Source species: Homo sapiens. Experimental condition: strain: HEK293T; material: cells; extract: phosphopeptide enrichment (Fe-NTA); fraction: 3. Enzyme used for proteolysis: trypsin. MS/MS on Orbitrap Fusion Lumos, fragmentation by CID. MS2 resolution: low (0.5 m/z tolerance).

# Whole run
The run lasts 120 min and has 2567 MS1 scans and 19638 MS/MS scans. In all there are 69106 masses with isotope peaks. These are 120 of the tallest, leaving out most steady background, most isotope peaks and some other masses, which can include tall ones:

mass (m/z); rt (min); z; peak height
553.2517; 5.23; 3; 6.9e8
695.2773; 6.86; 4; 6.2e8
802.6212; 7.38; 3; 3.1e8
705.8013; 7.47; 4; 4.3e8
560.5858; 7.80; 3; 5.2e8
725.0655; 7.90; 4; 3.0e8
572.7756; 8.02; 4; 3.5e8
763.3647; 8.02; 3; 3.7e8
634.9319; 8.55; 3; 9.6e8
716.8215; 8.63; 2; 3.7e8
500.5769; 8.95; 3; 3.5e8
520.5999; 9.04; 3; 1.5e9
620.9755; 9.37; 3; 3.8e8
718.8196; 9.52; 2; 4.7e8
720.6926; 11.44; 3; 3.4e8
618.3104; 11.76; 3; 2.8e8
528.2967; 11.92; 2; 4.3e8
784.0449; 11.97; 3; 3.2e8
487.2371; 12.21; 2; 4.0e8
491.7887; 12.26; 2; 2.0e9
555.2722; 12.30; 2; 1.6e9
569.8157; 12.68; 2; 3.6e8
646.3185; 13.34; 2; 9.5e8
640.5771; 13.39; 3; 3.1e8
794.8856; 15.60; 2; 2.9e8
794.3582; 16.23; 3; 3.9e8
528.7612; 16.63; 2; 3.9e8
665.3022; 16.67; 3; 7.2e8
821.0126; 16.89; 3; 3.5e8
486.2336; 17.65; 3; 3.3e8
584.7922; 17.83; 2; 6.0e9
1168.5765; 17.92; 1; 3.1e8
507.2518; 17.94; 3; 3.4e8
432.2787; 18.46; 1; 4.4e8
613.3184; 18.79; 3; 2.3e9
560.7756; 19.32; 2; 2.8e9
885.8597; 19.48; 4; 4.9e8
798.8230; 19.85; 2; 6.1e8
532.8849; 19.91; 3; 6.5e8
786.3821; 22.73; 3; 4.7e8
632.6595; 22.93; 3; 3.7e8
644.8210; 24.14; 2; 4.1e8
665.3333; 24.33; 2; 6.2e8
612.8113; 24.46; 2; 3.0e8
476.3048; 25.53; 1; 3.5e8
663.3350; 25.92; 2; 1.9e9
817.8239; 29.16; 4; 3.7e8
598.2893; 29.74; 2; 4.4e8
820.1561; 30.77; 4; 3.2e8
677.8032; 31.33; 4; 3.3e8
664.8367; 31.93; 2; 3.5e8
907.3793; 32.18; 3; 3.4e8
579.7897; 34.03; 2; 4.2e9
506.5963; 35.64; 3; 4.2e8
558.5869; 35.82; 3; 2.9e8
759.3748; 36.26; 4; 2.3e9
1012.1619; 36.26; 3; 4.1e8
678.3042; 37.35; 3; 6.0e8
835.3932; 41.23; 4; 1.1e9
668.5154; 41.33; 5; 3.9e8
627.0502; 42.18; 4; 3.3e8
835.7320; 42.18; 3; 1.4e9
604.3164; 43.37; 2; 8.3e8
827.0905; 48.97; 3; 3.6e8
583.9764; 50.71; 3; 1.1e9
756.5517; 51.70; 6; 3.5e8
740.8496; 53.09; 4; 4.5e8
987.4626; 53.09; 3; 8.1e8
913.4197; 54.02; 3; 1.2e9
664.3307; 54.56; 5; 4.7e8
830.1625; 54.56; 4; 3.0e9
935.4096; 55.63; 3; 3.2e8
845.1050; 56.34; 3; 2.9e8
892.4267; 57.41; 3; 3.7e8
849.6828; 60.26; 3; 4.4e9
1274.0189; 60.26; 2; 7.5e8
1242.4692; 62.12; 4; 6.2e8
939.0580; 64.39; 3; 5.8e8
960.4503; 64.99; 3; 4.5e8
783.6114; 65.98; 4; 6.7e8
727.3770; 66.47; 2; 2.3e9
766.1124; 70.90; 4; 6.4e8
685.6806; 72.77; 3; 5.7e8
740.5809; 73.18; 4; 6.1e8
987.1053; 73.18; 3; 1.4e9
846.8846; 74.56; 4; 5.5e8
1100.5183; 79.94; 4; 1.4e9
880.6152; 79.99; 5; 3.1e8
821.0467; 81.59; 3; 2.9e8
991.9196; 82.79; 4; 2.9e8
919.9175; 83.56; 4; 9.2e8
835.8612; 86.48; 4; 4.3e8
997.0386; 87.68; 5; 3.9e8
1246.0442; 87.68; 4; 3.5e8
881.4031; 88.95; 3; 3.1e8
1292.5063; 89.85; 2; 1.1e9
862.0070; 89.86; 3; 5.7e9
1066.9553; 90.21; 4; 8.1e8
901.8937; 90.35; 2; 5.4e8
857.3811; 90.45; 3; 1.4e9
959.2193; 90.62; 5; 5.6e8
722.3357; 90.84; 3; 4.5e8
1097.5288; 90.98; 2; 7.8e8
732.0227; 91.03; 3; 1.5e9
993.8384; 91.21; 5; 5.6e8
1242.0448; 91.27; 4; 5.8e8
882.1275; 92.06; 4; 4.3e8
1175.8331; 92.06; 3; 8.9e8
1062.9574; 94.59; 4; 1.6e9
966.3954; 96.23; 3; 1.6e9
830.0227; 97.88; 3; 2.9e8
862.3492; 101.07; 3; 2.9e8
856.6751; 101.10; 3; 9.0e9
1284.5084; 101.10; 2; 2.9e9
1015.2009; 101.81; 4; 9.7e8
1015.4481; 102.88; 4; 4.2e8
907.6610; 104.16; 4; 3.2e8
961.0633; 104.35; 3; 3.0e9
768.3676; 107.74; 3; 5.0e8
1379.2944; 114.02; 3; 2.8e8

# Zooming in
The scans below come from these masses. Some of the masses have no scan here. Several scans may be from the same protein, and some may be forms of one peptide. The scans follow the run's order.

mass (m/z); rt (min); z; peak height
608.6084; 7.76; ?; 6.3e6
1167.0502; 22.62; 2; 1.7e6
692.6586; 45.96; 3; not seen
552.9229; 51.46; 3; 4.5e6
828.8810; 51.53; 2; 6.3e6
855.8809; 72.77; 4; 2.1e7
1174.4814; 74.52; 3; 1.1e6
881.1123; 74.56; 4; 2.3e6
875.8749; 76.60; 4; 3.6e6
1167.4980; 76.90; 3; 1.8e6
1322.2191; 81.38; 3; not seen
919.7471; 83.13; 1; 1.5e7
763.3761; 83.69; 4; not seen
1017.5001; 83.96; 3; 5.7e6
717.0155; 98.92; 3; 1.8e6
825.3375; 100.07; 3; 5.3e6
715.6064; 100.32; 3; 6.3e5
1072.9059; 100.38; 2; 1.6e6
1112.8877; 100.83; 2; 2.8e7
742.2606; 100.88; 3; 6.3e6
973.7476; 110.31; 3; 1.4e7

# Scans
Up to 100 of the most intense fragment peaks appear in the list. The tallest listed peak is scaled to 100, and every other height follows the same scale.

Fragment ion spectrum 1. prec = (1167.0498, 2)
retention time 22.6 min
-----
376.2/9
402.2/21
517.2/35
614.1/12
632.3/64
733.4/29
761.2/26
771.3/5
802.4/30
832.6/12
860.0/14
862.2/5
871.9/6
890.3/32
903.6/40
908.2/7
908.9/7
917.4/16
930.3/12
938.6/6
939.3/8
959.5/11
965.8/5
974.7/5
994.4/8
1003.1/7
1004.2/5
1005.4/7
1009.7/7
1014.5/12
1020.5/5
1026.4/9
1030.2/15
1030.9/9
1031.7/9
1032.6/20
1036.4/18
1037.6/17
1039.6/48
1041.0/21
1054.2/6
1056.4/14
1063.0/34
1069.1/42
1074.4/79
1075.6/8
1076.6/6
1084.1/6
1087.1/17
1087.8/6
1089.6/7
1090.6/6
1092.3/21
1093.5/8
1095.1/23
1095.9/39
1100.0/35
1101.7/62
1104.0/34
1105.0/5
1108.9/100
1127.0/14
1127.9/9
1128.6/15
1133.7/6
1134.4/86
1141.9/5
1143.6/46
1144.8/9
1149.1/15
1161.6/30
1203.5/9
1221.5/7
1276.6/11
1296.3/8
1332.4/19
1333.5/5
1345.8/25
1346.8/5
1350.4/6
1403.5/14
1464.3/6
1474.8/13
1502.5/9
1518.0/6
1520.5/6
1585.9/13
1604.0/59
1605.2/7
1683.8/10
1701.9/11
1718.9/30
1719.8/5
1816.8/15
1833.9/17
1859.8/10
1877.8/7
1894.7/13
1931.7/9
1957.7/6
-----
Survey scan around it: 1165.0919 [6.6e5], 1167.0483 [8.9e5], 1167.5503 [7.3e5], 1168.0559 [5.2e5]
Assignment: (tmt)-GDDDEES(ph)DEEAVK(tmt)K(tmt)
Chance of being right: 0.99
Other possibilities: none in contention
Protein: U4/U6 small nuclear ribonucleoprotein Prp3 (PRPF3, O43395)
Explained peaks: 376.2 y1, 733.4 y2, 832.6 y3, 903.6 y4, 1032.6 y5, 1161.6 y6, 1276.6 y7, 1701.9 y10, 1816.8 y11, 908.9 y11^2+, 1931.7 y12, 402.2 b2, 517.2 b3, 632.3 b4, 761.2 b5, 890.3 b6, 1957.7 b13, 1345.8 y8-H3PO4, 1474.8 y9-H3PO4, 1683.8 y10-H2O, 802.4 y10-H3PO4^2+, 1718.9 y11-H3PO4, 860.0 y11-H3PO4^2+, 1833.9 y12-H3PO4, 917.4 y12-H3PO4^2+, 614.1 b4-H2O, 959.5 b7-H3PO4, 1074.4 b8-H3PO4, 1203.5 b9-H3PO4, 1332.4 b10-H3PO4, 1403.5 b11-H3PO4, 1502.5 b12-H3PO4, 1859.8 b13-H3PO4, 930.3 b13-H3PO4^2+, 862.2 a6, 1333.5 b10-H3PO4 isotope, 1346.8 y8-H3PO4 isotope, 1719.8 y11-H3PO4 isotope

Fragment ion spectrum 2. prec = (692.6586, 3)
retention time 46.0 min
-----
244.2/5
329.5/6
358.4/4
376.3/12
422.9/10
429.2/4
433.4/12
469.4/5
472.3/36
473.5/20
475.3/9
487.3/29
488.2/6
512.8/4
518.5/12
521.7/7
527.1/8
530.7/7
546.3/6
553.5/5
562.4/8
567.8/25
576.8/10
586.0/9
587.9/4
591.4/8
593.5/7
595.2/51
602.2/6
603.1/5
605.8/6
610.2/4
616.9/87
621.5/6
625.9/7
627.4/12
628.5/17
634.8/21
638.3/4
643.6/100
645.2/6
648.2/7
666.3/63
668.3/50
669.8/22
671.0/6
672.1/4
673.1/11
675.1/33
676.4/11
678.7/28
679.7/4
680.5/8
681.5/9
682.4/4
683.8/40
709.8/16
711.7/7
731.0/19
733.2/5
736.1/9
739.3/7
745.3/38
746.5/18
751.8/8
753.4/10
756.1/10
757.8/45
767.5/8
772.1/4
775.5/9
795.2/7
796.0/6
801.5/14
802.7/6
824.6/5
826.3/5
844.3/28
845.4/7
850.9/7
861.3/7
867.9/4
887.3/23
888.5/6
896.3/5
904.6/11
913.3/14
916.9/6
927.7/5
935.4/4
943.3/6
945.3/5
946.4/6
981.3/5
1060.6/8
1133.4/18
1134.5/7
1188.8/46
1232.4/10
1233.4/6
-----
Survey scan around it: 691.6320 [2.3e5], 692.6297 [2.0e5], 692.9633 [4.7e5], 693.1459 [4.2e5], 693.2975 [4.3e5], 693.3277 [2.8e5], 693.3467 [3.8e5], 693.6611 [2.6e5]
Assignment: not identified

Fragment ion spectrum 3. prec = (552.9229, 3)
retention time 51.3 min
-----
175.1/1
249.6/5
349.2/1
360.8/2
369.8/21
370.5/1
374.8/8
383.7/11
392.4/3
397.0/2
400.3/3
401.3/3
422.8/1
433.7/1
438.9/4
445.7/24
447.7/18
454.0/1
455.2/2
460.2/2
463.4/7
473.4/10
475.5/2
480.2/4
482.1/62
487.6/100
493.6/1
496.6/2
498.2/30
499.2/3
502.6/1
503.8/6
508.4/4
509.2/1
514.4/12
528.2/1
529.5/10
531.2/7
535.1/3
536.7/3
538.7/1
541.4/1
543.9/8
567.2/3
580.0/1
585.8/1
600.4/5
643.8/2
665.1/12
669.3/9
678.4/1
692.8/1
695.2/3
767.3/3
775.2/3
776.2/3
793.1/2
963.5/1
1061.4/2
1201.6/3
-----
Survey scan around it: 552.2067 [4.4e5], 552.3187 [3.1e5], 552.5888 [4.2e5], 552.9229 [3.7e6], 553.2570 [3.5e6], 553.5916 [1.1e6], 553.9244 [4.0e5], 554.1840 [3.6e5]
Assignment: (tmt)-GLSLS(ph)PQS(ph)PPER
Chance of being right: 0.99
Other possibilities: none in contention
Protein: Treslin (TICRR, Q7Z2Z1)
Explained peaks: 498.2 y4, 249.6 y4^2+, 665.1 y5, 445.7 y7^2+, 529.5 y8^2+, 400.3 b2, 600.4 b4, 767.3 b5, 567.2 y5-H3PO4, 695.2 y6-H3PO4, 776.2 y6-NH3, 536.7 y9-H3PO4^2+, 669.3 b5-H3PO4, 383.7 b6-H3PO4^2+, 447.7 b7-H3PO4^2+, 487.6 b7-H2O^2+, 1061.4 b8-H3PO4, 531.2 b8-H3PO4^2+, 499.2 y4 isotope

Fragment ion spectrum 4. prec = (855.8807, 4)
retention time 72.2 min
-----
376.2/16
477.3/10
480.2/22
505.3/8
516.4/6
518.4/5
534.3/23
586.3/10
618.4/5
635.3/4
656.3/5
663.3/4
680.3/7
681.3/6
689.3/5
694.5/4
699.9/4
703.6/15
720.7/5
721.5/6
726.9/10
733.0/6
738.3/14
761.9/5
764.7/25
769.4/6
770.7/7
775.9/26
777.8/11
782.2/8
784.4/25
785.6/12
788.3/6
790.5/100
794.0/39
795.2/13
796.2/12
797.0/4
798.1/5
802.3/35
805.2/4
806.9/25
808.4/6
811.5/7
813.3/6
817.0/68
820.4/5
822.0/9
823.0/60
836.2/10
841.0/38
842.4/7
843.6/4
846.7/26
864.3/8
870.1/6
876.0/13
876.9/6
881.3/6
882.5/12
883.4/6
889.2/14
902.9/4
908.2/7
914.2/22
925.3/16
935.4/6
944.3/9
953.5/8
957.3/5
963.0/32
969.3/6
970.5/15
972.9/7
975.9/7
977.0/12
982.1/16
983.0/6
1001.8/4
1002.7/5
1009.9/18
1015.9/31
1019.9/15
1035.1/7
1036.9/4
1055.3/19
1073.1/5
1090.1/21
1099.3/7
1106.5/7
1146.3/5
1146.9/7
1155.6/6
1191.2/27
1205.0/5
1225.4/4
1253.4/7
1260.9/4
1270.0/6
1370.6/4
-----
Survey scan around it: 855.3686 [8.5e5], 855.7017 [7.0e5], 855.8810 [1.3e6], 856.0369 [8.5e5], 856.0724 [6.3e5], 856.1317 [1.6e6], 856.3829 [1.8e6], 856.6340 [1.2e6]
Assignment: (tmt)-DSQDAS(ph)AEQSDHDDEVASLASASGGFGTK(tmt)
Chance of being right: 0.45
Other possibilities: (tmt)-DS(ph)QDASAEQSDHDDEVASLASASGGFGTK(tmt) 0.40; (tmt)-DSQDASAEQS(ph)DHDDEVASLASASGGFGTK(tmt) 0.10
Same sequence; the site is what is uncertain.
Protein: Enhancer of mRNA-decapping protein 4 (EDC4, Q6P2E9)
Explained peaks (first sequence): 376.2 y1, 477.3 y2, 534.3 y3, 738.3 y5, 795.2 y6, 882.5 y7, 953.5 y8, 970.5 b15^2+, 1019.9 b16^2+, 1055.3 b17^2+, 1155.6 b19^2+, 1191.2 b20^2+, 1270.0 b22^2+, 1370.6 b25^2+, 516.4 y3-H2O, 1106.5 b19-H3PO4^2+, 883.4 y7 isotope

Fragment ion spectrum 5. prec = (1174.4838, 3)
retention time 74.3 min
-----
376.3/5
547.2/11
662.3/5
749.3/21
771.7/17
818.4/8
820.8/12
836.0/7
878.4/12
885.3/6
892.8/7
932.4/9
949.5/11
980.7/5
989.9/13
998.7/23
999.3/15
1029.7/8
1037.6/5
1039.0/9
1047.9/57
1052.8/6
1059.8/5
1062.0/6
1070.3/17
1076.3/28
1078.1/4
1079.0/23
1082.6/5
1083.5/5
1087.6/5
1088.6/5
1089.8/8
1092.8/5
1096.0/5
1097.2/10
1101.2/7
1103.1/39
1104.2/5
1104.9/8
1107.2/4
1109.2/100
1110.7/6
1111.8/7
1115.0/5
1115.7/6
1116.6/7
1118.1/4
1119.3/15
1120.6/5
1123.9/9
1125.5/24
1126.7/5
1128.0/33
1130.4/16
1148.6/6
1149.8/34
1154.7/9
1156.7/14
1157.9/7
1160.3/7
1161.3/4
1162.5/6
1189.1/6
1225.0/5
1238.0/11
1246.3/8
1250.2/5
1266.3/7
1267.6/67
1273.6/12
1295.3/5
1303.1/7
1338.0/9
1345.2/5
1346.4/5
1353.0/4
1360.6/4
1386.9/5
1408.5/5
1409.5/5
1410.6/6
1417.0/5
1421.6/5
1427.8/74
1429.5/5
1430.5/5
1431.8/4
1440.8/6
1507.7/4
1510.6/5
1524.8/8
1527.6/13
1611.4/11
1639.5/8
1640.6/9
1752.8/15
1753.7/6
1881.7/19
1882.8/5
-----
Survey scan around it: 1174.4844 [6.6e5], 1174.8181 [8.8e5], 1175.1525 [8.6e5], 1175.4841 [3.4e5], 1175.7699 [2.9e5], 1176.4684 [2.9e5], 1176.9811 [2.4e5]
Assignment: (tmt)-APYQENDGYC(cam)PDLELS(ph)DS(ph)EAESDGNK(tmt)
Chance of being right: 0.99
Other possibilities: none in contention
Protein: Protein Jade-3 (JADE3, Q92613)
Explained peaks: 376.3 y1, 547.2 y3, 662.3 y4, 749.3 y5, 878.4 y6, 949.5 y7, 1360.6 y10, 1527.6 y11, 1640.6 y12, 1047.9 y16^2+, 1128.0 y17^2+, 1417.0 y22^2+, 1611.4 y25^2+, 818.4 b5, 1267.6 b9, 1427.8 b10, 1752.8 b13, 1881.7 b14, 1430.5 b22^2+, 1429.5 y11-H3PO4, 1510.6 y11-NH3, 1039.0 y16-H2O^2+, 1079.0 y17-H3PO4^2+, 1189.1 y19-H3PO4^2+, 1087.6 b8-NH3, 1410.6 b10-NH3, 1273.6 b20-H3PO4^2+, 1338.0 b21-H3PO4^2+, 820.8 y12^2+ or b12^2+, 932.4 b6 or y7-NH3, 999.3 y15^2+ or y16-H3PO4^2+, 1238.0 y19^2+ or b19-H3PO4^2+, 1753.7 b13 isotope

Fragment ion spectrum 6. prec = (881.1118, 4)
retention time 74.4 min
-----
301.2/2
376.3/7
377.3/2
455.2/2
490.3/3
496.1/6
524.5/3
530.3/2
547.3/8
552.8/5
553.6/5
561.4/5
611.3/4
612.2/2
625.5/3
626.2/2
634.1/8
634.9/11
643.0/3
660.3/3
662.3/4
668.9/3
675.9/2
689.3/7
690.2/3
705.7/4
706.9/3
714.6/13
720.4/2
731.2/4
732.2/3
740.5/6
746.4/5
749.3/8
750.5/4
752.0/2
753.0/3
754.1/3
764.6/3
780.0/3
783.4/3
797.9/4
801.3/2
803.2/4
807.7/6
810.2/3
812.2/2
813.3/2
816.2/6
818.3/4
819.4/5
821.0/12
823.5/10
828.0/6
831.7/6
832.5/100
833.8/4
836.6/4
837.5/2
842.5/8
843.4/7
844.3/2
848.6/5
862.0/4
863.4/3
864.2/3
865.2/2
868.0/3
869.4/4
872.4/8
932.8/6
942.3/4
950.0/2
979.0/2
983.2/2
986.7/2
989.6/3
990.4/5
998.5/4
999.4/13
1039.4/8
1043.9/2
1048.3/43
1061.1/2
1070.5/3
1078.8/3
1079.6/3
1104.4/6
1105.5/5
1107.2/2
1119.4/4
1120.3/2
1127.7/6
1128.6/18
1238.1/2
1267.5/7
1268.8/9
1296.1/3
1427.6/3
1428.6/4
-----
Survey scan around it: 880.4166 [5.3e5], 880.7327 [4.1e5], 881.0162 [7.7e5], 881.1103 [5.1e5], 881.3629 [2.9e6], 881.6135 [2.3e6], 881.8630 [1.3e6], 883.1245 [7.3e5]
The same neutral mass as scan 5, at another charge and at about the same time. Recurring here: scan 5's b9, b10, y1, y3, y4, y5 and y16^2+.
Assignment: (tmt)-APYQENDGYC(cam)PDLELS(ph)DS(ph)EAESDGNK(tmt)
Chance of being right: 0.80
Other possibilities: (tmt)-APYQENDGYC(cam)PDLELSDS(ph)EAES(ph)DGNK(tmt) 0.10; (tmt)-APYQENDGYC(cam)PDLELS(ph)DSEAES(ph)DGNK(tmt) 0.10
Same sequence; the site is what is uncertain.
Protein: Protein Jade-3 (JADE3, Q92613)
Explained peaks (first sequence): 376.3 y1, 490.3 y2, 547.3 y3, 662.3 y4, 749.3 y5, 821.0 y12^2+, 999.4 y15^2+, 1048.3 y16^2+, 301.2 b1, 561.4 b3, 689.3 b4, 1104.4 b8, 1267.5 b9, 1427.6 b10, 714.6 b10^2+, 377.3 y1 isotope, 690.2 b4 isotope, 1105.5 b8 isotope

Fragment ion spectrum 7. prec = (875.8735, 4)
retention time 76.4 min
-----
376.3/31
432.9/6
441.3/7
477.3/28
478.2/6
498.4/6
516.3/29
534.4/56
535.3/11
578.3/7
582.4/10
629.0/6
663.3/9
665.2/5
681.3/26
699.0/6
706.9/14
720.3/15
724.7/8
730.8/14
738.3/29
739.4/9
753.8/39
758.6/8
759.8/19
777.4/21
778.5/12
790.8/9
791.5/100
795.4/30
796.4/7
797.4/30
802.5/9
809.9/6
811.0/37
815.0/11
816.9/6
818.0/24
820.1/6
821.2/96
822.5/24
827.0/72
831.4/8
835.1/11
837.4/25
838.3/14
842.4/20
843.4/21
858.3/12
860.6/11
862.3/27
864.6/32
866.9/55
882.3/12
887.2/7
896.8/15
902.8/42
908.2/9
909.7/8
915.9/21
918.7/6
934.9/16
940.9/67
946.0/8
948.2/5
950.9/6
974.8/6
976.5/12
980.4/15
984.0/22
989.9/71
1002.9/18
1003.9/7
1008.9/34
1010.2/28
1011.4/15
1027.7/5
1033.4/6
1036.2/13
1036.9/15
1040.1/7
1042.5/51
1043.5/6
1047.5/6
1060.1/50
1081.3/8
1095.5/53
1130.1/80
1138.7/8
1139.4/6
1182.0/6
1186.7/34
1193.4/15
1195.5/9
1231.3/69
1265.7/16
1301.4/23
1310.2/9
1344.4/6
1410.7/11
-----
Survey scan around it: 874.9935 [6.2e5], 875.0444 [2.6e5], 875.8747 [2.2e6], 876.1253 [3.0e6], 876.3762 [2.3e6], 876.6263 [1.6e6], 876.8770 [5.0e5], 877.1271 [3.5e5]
Assignment: (tmt)-DS(ph)QDAS(ph)AEQSDHDDEVASLASASGGFGTK(tmt)
Chance of being right: 0.65
Other possibilities: (tmt)-DS(ph)QDASAEQS(ph)DHDDEVASLASASGGFGTK(tmt) 0.15; (tmt)-DSQDAS(ph)AEQS(ph)DHDDEVASLASASGGFGTK(tmt) 0.15
Same sequence; the site is what is uncertain.
Protein: Enhancer of mRNA-decapping protein 4 (EDC4, Q6P2E9)
Explained peaks (first sequence): 376.3 y1, 477.3 y2, 534.4 y3, 681.3 y4, 795.4 y6, 989.9 y18^2+, 1193.4 b8, 946.0 b14^2+, 1060.1 b16^2+, 1095.5 b17^2+, 1195.5 b19^2+, 1231.3 b20^2+, 1310.2 b22^2+, 1410.7 b25^2+, 777.4 y6-H2O, 896.8 b14-H3PO4^2+, 1130.1 b18-H2O^2+, 1182.0 b20-H3PO4^2+, 1265.7 b21-H2O^2+, 738.3 y5 or b4-NH3, 478.2 y2 isotope, 535.3 y3 isotope, 796.4 y6 isotope

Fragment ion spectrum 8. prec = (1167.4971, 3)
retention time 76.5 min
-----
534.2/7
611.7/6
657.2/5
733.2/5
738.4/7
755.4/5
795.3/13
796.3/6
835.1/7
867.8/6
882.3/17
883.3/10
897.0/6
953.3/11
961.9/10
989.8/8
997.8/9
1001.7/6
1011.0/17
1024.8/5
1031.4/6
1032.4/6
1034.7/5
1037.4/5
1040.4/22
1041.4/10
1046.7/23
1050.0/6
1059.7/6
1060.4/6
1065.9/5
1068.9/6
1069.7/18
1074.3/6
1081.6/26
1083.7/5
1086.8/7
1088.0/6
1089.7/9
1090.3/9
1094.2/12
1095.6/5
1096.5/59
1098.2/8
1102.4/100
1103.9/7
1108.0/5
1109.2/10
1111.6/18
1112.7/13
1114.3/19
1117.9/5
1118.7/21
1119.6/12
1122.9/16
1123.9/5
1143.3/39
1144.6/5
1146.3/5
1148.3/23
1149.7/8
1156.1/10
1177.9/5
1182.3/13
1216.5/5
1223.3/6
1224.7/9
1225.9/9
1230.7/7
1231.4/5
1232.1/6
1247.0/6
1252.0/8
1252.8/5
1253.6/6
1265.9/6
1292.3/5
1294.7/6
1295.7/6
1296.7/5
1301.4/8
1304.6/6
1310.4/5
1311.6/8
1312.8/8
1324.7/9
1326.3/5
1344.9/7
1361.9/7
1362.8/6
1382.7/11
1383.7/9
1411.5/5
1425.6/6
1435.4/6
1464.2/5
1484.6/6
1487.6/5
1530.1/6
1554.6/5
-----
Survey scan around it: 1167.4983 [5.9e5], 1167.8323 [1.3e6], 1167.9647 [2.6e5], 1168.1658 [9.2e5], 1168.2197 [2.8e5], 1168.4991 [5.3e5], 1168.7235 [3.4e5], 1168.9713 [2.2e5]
Assignment: (tmt)-DS(ph)QDASAEQS(ph)DHDDEVASLASASGGFGTK(tmt)
Chance of being right: 0.45
Other possibilities: (tmt)-DS(ph)QDAS(ph)AEQSDHDDEVASLASASGGFGTK(tmt) 0.45; (tmt)-DSQDAS(ph)AEQS(ph)DHDDEVASLASASGGFGTK(tmt) 0.10
Same sequence; the site is what is uncertain.
Protein: Enhancer of mRNA-decapping protein 4 (EDC4, Q6P2E9)
Explained peaks (first sequence): 534.2 y3, 738.4 y5, 795.3 y6, 882.3 y7, 953.3 y8, 1040.4 y9, 1111.6 y10, 1224.7 y11, 1311.6 y12, 1382.7 y13, 1081.6 y20-H3PO4^2+, 1324.7 y25-H3PO4^2+, 657.2 b4-H3PO4, 1143.3 b9-H3PO4, 1310.4 b10-H3PO4, 1011.0 b16-H3PO4^2+, 1090.3 b18-H3PO4^2+, 1146.3 b19-H3PO4^2+, 1304.6 b23-H3PO4^2+, 1301.4 b22-NH3^2+ or b22-H2O^2+, 796.3 y6 isotope, 883.3 y7 isotope, 1041.4 y9 isotope, 1112.7 y10 isotope, 1312.8 y12 isotope, 1383.7 y13 isotope

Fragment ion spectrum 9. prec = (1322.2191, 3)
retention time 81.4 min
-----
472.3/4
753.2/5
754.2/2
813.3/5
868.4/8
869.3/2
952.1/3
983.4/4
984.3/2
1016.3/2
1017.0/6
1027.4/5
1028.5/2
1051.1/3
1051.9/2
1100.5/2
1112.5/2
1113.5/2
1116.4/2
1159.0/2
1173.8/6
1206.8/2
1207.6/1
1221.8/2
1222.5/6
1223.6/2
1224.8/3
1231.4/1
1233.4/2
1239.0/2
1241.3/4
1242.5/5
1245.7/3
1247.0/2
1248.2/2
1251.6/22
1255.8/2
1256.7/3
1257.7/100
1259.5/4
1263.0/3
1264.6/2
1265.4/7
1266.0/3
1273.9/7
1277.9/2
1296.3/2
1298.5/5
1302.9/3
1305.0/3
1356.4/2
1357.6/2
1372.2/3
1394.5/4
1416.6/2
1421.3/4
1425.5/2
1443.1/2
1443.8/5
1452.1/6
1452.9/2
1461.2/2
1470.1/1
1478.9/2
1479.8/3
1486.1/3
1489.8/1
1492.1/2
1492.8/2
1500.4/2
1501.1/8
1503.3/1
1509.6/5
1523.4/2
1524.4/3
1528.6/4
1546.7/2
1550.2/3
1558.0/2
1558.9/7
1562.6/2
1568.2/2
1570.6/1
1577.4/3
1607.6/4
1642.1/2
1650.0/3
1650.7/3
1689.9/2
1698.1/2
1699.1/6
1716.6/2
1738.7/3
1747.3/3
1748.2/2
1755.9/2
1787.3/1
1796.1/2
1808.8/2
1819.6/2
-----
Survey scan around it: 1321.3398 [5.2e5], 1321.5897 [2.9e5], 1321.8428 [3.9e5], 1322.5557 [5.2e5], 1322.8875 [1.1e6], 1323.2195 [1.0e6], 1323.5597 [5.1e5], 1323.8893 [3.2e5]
Assignment: (tmt)-EIPEDVDMEEEK(tmt)ES(ph)EDS(ph)DEENDFTEK(tmt)
Chance of being right: 0.90
Other possibilities: (tmt)-EIPEDVDMEEEK(tmt)ES(ph)EDSDEENDFT(ph)EK(tmt) 0.05
Same sequence; the site is what is uncertain.
Protein: WD repeat-containing protein 75 (WDR75, Q8IWA0)
Explained peaks (first sequence): 753.2 y4, 868.4 y5, 1747.3 y24^2+, 472.3 b2, 813.3 b5, 1027.4 b7, 1051.1 b14-H3PO4^2+, 1259.5 a9, 754.2 y4 isotope, 869.3 y5 isotope, 1028.5 b7 isotope

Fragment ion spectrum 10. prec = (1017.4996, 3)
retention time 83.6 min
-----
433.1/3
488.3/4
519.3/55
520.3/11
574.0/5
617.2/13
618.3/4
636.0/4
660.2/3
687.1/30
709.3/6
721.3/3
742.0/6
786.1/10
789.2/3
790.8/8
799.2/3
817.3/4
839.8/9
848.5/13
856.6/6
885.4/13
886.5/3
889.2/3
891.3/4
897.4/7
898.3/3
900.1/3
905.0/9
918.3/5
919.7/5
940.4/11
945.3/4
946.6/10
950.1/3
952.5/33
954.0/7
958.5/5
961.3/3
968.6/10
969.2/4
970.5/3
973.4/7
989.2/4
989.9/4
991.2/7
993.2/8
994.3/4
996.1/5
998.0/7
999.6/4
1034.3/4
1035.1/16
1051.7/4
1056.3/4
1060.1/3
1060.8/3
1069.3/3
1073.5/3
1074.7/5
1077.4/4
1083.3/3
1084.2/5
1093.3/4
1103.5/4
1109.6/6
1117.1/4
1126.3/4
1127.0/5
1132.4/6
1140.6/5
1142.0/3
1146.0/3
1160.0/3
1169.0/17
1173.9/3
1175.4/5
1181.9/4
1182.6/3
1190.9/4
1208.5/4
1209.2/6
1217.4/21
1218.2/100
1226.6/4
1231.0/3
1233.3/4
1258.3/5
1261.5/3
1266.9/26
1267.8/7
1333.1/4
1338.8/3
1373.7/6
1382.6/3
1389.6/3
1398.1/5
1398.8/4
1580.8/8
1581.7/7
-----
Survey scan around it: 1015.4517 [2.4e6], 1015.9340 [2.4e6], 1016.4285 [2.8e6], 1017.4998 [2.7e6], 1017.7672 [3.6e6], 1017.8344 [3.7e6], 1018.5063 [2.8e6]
Assignment: (tmt)-SSDPGPDIGVVEES(ph)PEK(tmt)GDEISLR
Chance of being right: 0.99
Other possibilities: none in contention
Protein: Treslin (TICRR, Q7Z2Z1)
Explained peaks: 488.3 y4, 617.2 y5, 687.1 y10^2+, 1218.2 y20^2+, 1266.9 y21^2+, 519.3 b3, 885.4 b7, 952.5 b16^2+, 786.1 y12-H3PO4^2+, 1580.8 b14-H3PO4, 1233.3 b20-H3PO4^2+, 1333.1 b22-H3PO4^2+, 1389.6 b23-H3PO4^2+, 839.8 b14^2+ or b15-H3PO4^2+, 940.4 y14-H2O^2+ or y14-NH3^2+, 1169.0 b19-H3PO4^2+ or y20-H3PO4^2+, 1217.4 b19^2+ or y21-H3PO4^2+, 520.3 b3 isotope, 618.3 y5 isotope, 886.5 b7 isotope, 1581.7 b14-H3PO4 isotope

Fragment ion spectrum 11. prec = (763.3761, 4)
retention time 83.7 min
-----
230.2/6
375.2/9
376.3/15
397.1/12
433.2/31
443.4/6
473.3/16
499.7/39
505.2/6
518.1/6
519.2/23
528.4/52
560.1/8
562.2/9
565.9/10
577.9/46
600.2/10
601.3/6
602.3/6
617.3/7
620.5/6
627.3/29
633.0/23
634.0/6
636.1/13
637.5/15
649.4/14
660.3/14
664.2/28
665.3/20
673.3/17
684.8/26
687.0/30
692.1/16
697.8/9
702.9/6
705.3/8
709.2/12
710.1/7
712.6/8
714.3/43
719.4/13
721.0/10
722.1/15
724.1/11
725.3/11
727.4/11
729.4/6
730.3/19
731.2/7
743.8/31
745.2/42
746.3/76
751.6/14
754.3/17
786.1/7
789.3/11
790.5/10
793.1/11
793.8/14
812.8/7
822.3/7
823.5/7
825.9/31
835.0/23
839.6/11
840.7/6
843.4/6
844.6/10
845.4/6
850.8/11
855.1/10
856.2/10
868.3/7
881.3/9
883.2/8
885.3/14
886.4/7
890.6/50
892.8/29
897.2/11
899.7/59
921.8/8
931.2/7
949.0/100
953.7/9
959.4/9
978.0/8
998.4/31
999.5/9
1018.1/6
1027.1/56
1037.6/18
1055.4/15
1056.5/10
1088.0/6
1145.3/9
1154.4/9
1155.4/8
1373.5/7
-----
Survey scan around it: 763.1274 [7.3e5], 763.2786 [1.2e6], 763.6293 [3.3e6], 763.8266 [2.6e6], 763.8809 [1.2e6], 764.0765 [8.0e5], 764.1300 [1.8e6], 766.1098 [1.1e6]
Same neutral mass as scan 10, in a different charge state and at about the same time. Recurring here: scan 10's b3, b7, y5 and y10^2+.
Assignment: (tmt)-SSDPGPDIGVVEES(ph)PEK(tmt)GDEISLR
Chance of being right: 0.99
Other possibilities: none in contention
Protein: Treslin (TICRR, Q7Z2Z1)
Explained peaks: 375.2 y3, 617.3 y5, 789.3 y7, 687.0 y10^2+, 835.0 y12^2+, 899.7 y13^2+, 949.0 y14^2+, 1027.1 y16^2+, 883.2 y22^3+, 519.2 b3, 673.3 b5, 885.3 b7, 1055.4 b9, 528.4 b9^2+, 1154.4 b10, 577.9 b10^2+, 692.1 b12^2+, 786.1 y12-H3PO4^2+, 890.6 y13-H2O^2+, 978.0 y16-H3PO4^2+, 1018.1 y16-H2O^2+, 839.6 b15-H3PO4^2+, 376.3 a2, 998.4 b8 or y15^2+, 886.4 b7 isotope, 1056.5 b9 isotope, 1155.4 b10 isotope

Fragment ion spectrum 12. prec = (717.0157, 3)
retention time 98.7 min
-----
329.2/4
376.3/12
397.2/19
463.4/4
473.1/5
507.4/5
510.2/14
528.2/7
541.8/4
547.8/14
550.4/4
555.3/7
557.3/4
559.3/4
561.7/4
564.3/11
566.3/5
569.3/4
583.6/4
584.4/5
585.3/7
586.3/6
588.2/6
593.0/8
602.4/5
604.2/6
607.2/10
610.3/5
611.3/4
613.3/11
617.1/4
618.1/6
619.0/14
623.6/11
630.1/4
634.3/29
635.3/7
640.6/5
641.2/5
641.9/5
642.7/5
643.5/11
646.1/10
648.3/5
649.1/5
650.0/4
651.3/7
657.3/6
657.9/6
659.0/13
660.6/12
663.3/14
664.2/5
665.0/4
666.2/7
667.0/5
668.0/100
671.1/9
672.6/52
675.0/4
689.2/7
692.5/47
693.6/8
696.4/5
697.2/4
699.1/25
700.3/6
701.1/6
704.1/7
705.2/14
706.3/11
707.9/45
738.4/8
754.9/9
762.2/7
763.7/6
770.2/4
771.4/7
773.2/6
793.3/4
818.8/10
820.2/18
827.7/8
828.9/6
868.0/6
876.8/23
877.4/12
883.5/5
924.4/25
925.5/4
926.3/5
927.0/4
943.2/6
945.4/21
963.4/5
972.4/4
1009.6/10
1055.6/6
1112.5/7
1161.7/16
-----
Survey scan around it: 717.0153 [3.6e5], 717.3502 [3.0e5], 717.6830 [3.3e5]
Assignment: (tmt)-VQDTS(ph)NTGLGEDIIHQL
Chance of being right: 0.50
Other possibilities: (tmt)-VQDT(ph)SNTGLGEDIIHQL 0.25; (tmt)-VQDTSNT(ph)GLGEDIIHQL 0.15
Same sequence; the site is what is uncertain.
Protein: WD repeat-containing protein 75 (WDR75, Q8IWA0)
Explained peaks (first sequence): 397.2 y3, 510.2 y4, 623.6 y5, 738.4 y6, 924.4 y8, 329.2 b1, 1112.5 b8, 613.3 b9^2+, 820.2 b13^2+, 876.8 b14^2+, 945.4 b15^2+, 1009.6 b16^2+, 564.3 b9-H3PO4^2+, 754.9 b12-H2O^2+, 547.8 y10^2+ or b8-H2O^2+, 925.5 y8 isotope

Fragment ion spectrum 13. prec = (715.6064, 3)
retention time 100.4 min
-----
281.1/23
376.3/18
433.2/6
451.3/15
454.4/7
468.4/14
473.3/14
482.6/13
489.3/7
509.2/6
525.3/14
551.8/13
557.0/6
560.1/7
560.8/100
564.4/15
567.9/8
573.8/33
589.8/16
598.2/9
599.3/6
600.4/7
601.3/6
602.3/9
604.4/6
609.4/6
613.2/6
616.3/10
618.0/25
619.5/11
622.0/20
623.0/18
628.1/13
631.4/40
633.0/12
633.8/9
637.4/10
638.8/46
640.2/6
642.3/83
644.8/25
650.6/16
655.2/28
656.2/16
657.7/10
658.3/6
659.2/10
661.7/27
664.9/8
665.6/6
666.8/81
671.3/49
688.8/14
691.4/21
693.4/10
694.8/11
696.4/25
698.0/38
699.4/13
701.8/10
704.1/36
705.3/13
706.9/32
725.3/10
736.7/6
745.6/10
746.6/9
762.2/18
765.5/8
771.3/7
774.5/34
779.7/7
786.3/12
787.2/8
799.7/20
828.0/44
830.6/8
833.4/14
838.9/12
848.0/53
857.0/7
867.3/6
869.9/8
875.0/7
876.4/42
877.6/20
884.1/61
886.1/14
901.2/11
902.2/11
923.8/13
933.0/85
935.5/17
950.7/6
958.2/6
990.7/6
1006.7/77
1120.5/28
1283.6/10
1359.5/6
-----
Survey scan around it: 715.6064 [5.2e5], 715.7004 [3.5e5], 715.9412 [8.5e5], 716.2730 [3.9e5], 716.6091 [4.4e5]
Assignment: (tmt)-EESEES(ph)DEDMGFGLFD
Chance of being right: 0.90
Other possibilities: none in contention
Protein: Putative ribosomal protein uL10-like (RPLP0P6, Q8NHW5) (or a close relative)
Explained peaks: 281.1 y2, 598.2 y5, 655.2 y6, 786.3 y7, 901.2 y8, 704.1 b4, 833.4 b5, 1359.5 b9, 745.6 b10^2+, 774.5 b11^2+, 848.0 b12^2+, 876.4 b13^2+, 933.0 b14^2+, 1006.7 b15^2+, 433.2 y4-H2O, 902.2 b6-H3PO4, 573.8 b8-H3PO4^2+, 631.4 b9-H3PO4^2+, 671.3 b9-H2O^2+, 725.3 b11-H3PO4^2+, 838.9 b12-H2O^2+, 867.3 b13-H2O^2+, 923.8 b14-H2O^2+

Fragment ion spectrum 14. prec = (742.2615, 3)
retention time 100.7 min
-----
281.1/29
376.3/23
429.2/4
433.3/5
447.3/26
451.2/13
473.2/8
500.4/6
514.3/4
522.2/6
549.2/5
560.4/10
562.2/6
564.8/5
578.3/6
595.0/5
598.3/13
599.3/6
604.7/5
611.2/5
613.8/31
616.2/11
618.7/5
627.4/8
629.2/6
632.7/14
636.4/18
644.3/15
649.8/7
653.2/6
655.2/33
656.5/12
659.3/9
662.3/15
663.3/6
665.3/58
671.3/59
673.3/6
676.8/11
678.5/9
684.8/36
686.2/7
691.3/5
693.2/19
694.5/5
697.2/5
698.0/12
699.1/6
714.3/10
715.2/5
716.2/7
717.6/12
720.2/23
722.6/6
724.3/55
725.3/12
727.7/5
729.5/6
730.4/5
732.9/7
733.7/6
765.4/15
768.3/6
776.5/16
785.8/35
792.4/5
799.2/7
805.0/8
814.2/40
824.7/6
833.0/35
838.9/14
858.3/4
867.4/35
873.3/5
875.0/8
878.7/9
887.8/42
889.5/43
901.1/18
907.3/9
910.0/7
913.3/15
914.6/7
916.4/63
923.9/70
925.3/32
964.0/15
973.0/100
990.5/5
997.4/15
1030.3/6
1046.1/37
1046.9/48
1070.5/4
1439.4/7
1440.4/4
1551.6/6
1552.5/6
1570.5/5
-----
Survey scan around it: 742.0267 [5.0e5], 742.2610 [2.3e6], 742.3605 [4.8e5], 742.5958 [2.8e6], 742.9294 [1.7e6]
Against scan 13, this peptide measures about 79.97 Da heavier. The peaks in common include scan 13's y2, y5 and y8. Shifted by that mass, divided by the ion's charge: that scan's b5 to 913.3, b9 to 1439.4, b10^2+ to 785.8, b11^2+ to 814.2, b12^2+ to 887.8.
Assignment: (tmt)-EES(ph)EES(ph)DEDMGFGLFD
Chance of being right: 0.90
Other possibilities: none in contention
Protein: Putative ribosomal protein uL10-like (RPLP0P6, Q8NHW5) (or a close relative)
Explained peaks: 281.1 y2, 451.2 y4, 598.3 y5, 901.1 y8, 1030.3 y9, 913.3 b5, 1439.4 b9, 720.2 b9^2+, 785.8 b10^2+, 814.2 b11^2+, 887.8 b12^2+, 916.4 b13^2+, 973.0 b14^2+, 1046.1 b15^2+, 376.3 y3-H2O, 768.3 y7-H2O, 686.2 b4-H3PO4, 613.8 b8-H3PO4^2+, 671.3 b9-H3PO4^2+, 765.4 b11-H3PO4^2+, 838.9 b12-H3PO4^2+, 878.7 b12-H2O^2+, 867.4 b13-H3PO4^2+, 907.3 b13-H2O^2+, 923.9 b14-H3PO4^2+, 964.0 b14-H2O^2+, 997.4 b15-H3PO4^2+, 627.4 a3, 655.2 y6 or b3, 599.3 y5 isotope, 1440.4 b9 isotope

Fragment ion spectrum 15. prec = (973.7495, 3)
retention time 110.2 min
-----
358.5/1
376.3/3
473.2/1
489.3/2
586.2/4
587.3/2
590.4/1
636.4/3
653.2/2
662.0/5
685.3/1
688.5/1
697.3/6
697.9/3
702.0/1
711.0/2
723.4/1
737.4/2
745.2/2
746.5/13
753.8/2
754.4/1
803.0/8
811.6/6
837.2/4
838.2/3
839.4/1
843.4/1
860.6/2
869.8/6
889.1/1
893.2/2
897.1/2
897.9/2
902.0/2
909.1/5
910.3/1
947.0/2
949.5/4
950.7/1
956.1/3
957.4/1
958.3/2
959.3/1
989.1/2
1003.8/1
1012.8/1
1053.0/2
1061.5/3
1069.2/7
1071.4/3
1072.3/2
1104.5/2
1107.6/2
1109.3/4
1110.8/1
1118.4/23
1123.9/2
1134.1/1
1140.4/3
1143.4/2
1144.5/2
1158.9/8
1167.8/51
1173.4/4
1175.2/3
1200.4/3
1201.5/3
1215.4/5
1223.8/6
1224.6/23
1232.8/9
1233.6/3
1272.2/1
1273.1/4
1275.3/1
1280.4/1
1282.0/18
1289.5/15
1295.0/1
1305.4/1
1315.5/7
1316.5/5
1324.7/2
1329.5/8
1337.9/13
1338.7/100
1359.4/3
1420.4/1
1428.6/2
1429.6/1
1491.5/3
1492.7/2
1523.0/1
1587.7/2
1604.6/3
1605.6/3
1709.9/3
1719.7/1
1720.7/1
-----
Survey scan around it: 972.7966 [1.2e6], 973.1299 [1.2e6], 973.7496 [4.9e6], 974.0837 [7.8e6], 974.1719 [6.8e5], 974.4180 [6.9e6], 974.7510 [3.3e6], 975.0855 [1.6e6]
Assignment: (tmt)-QMFSDAGS(ph)GDDALDGDDDLVIDIPE
Chance of being right: 0.90
Other possibilities: none in contention
Protein: INO80 complex subunit E (INO80E, Q8NBZ0)
Explained peaks: 586.2 y5, 1200.4 y11, 1315.5 y12, 636.4 b3, 1491.5 b12, 746.5 b12^2+, 1604.6 b13, 803.0 b13^2+, 1061.5 b18^2+, 1167.8 b20^2+, 1282.0 b22^2+, 949.5 b7-NH3, 1173.4 b9-NH3, 697.3 b12-H3PO4^2+, 811.6 b14-H3PO4^2+, 1069.2 b19-H3PO4^2+, 1175.2 b21-H3PO4^2+, 1232.8 b22-H3PO4^2+, 1289.5 b23-H3PO4^2+, 1118.4 b20-H3PO4^2+ or b19^2+, 1158.9 b20-H2O^2+ or b20-NH3^2+, 1329.5 b23-H2O^2+ or b23-NH3^2+, 1337.9 b24-H3PO4^2+ or b23^2+, 587.3 y5 isotope, 950.7 b7-NH3 isotope, 1316.5 y12 isotope, 1492.7 b12 isotope, 1605.6 b13 isotope

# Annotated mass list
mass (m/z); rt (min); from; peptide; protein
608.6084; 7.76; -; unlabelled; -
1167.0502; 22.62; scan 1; (tmt)-GDDDEES(ph)DEEAVK(tmt)K(tmt); PRPF3
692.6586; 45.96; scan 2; unlabelled; -
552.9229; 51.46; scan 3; (tmt)-GLSLS(ph)PQS(ph)PPER; TICRR
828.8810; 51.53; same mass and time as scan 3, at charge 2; (tmt)-GLSLS(ph)PQS(ph)PPER; TICRR
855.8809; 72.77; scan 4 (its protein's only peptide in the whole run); (tmt)-DSQDAS(ph)AEQSDHDDEVASLASASGGFGTK(tmt) (site uncertain); EDC4 (rests on one peptide)
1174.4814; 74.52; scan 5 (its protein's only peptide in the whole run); (tmt)-APYQENDGYC(cam)PDLELS(ph)DS(ph)EAESDGNK(tmt); JADE3 (rests on one peptide)
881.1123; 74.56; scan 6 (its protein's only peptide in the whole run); (tmt)-APYQENDGYC(cam)PDLELS(ph)DS(ph)EAESDGNK(tmt) (site uncertain); JADE3 (rests on one peptide)
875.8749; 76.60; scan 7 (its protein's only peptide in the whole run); (tmt)-DS(ph)QDAS(ph)AEQSDHDDEVASLASASGGFGTK(tmt) (site uncertain); EDC4 (rests on one peptide)
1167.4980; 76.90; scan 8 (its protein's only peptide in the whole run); (tmt)-DS(ph)QDASAEQS(ph)DHDDEVASLASASGGFGTK(tmt) (site uncertain); EDC4 (rests on one peptide)
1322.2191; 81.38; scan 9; (tmt)-EIPEDVDMEEEK(tmt)ES(ph)EDS(ph)DEENDFTEK(tmt) (site uncertain); WDR75
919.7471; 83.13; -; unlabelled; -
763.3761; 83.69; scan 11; (tmt)-SSDPGPDIGVVEES(ph)PEK(tmt)GDEISLR; TICRR
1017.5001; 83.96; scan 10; (tmt)-SSDPGPDIGVVEES(ph)PEK(tmt)GDEISLR; TICRR
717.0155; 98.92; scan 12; (tmt)-VQDTS(ph)NTGLGEDIIHQL (site uncertain); WDR75
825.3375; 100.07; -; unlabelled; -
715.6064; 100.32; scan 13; (tmt)-EESEES(ph)DEDMGFGLFD; RPLP0P6 (or a close relative)
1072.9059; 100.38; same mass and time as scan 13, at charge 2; (tmt)-EESEES(ph)DEDMGFGLFD; RPLP0P6 (or a close relative)
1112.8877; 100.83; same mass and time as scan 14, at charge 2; (tmt)-EES(ph)EES(ph)DEDMGFGLFD; RPLP0P6 (or a close relative)
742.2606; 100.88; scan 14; (tmt)-EES(ph)EES(ph)DEDMGFGLFD; RPLP0P6 (or a close relative)
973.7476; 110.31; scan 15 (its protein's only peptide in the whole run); (tmt)-QMFSDAGS(ph)GDDALDGDDDLVIDIPE; INO80E (rests on one peptide)

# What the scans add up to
- Scans 3, 10 and 11: 2 peptides of Treslin (TICRR, Q7Z2Z1). These scans cover residues 988-1011 and 1426-1437 of its 1910 residues.
- Scans 9 and 12: 2 peptides of WD repeat-containing protein 75 (WDR75, Q8IWA0). These scans cover residues 766-808 of its 830 residues.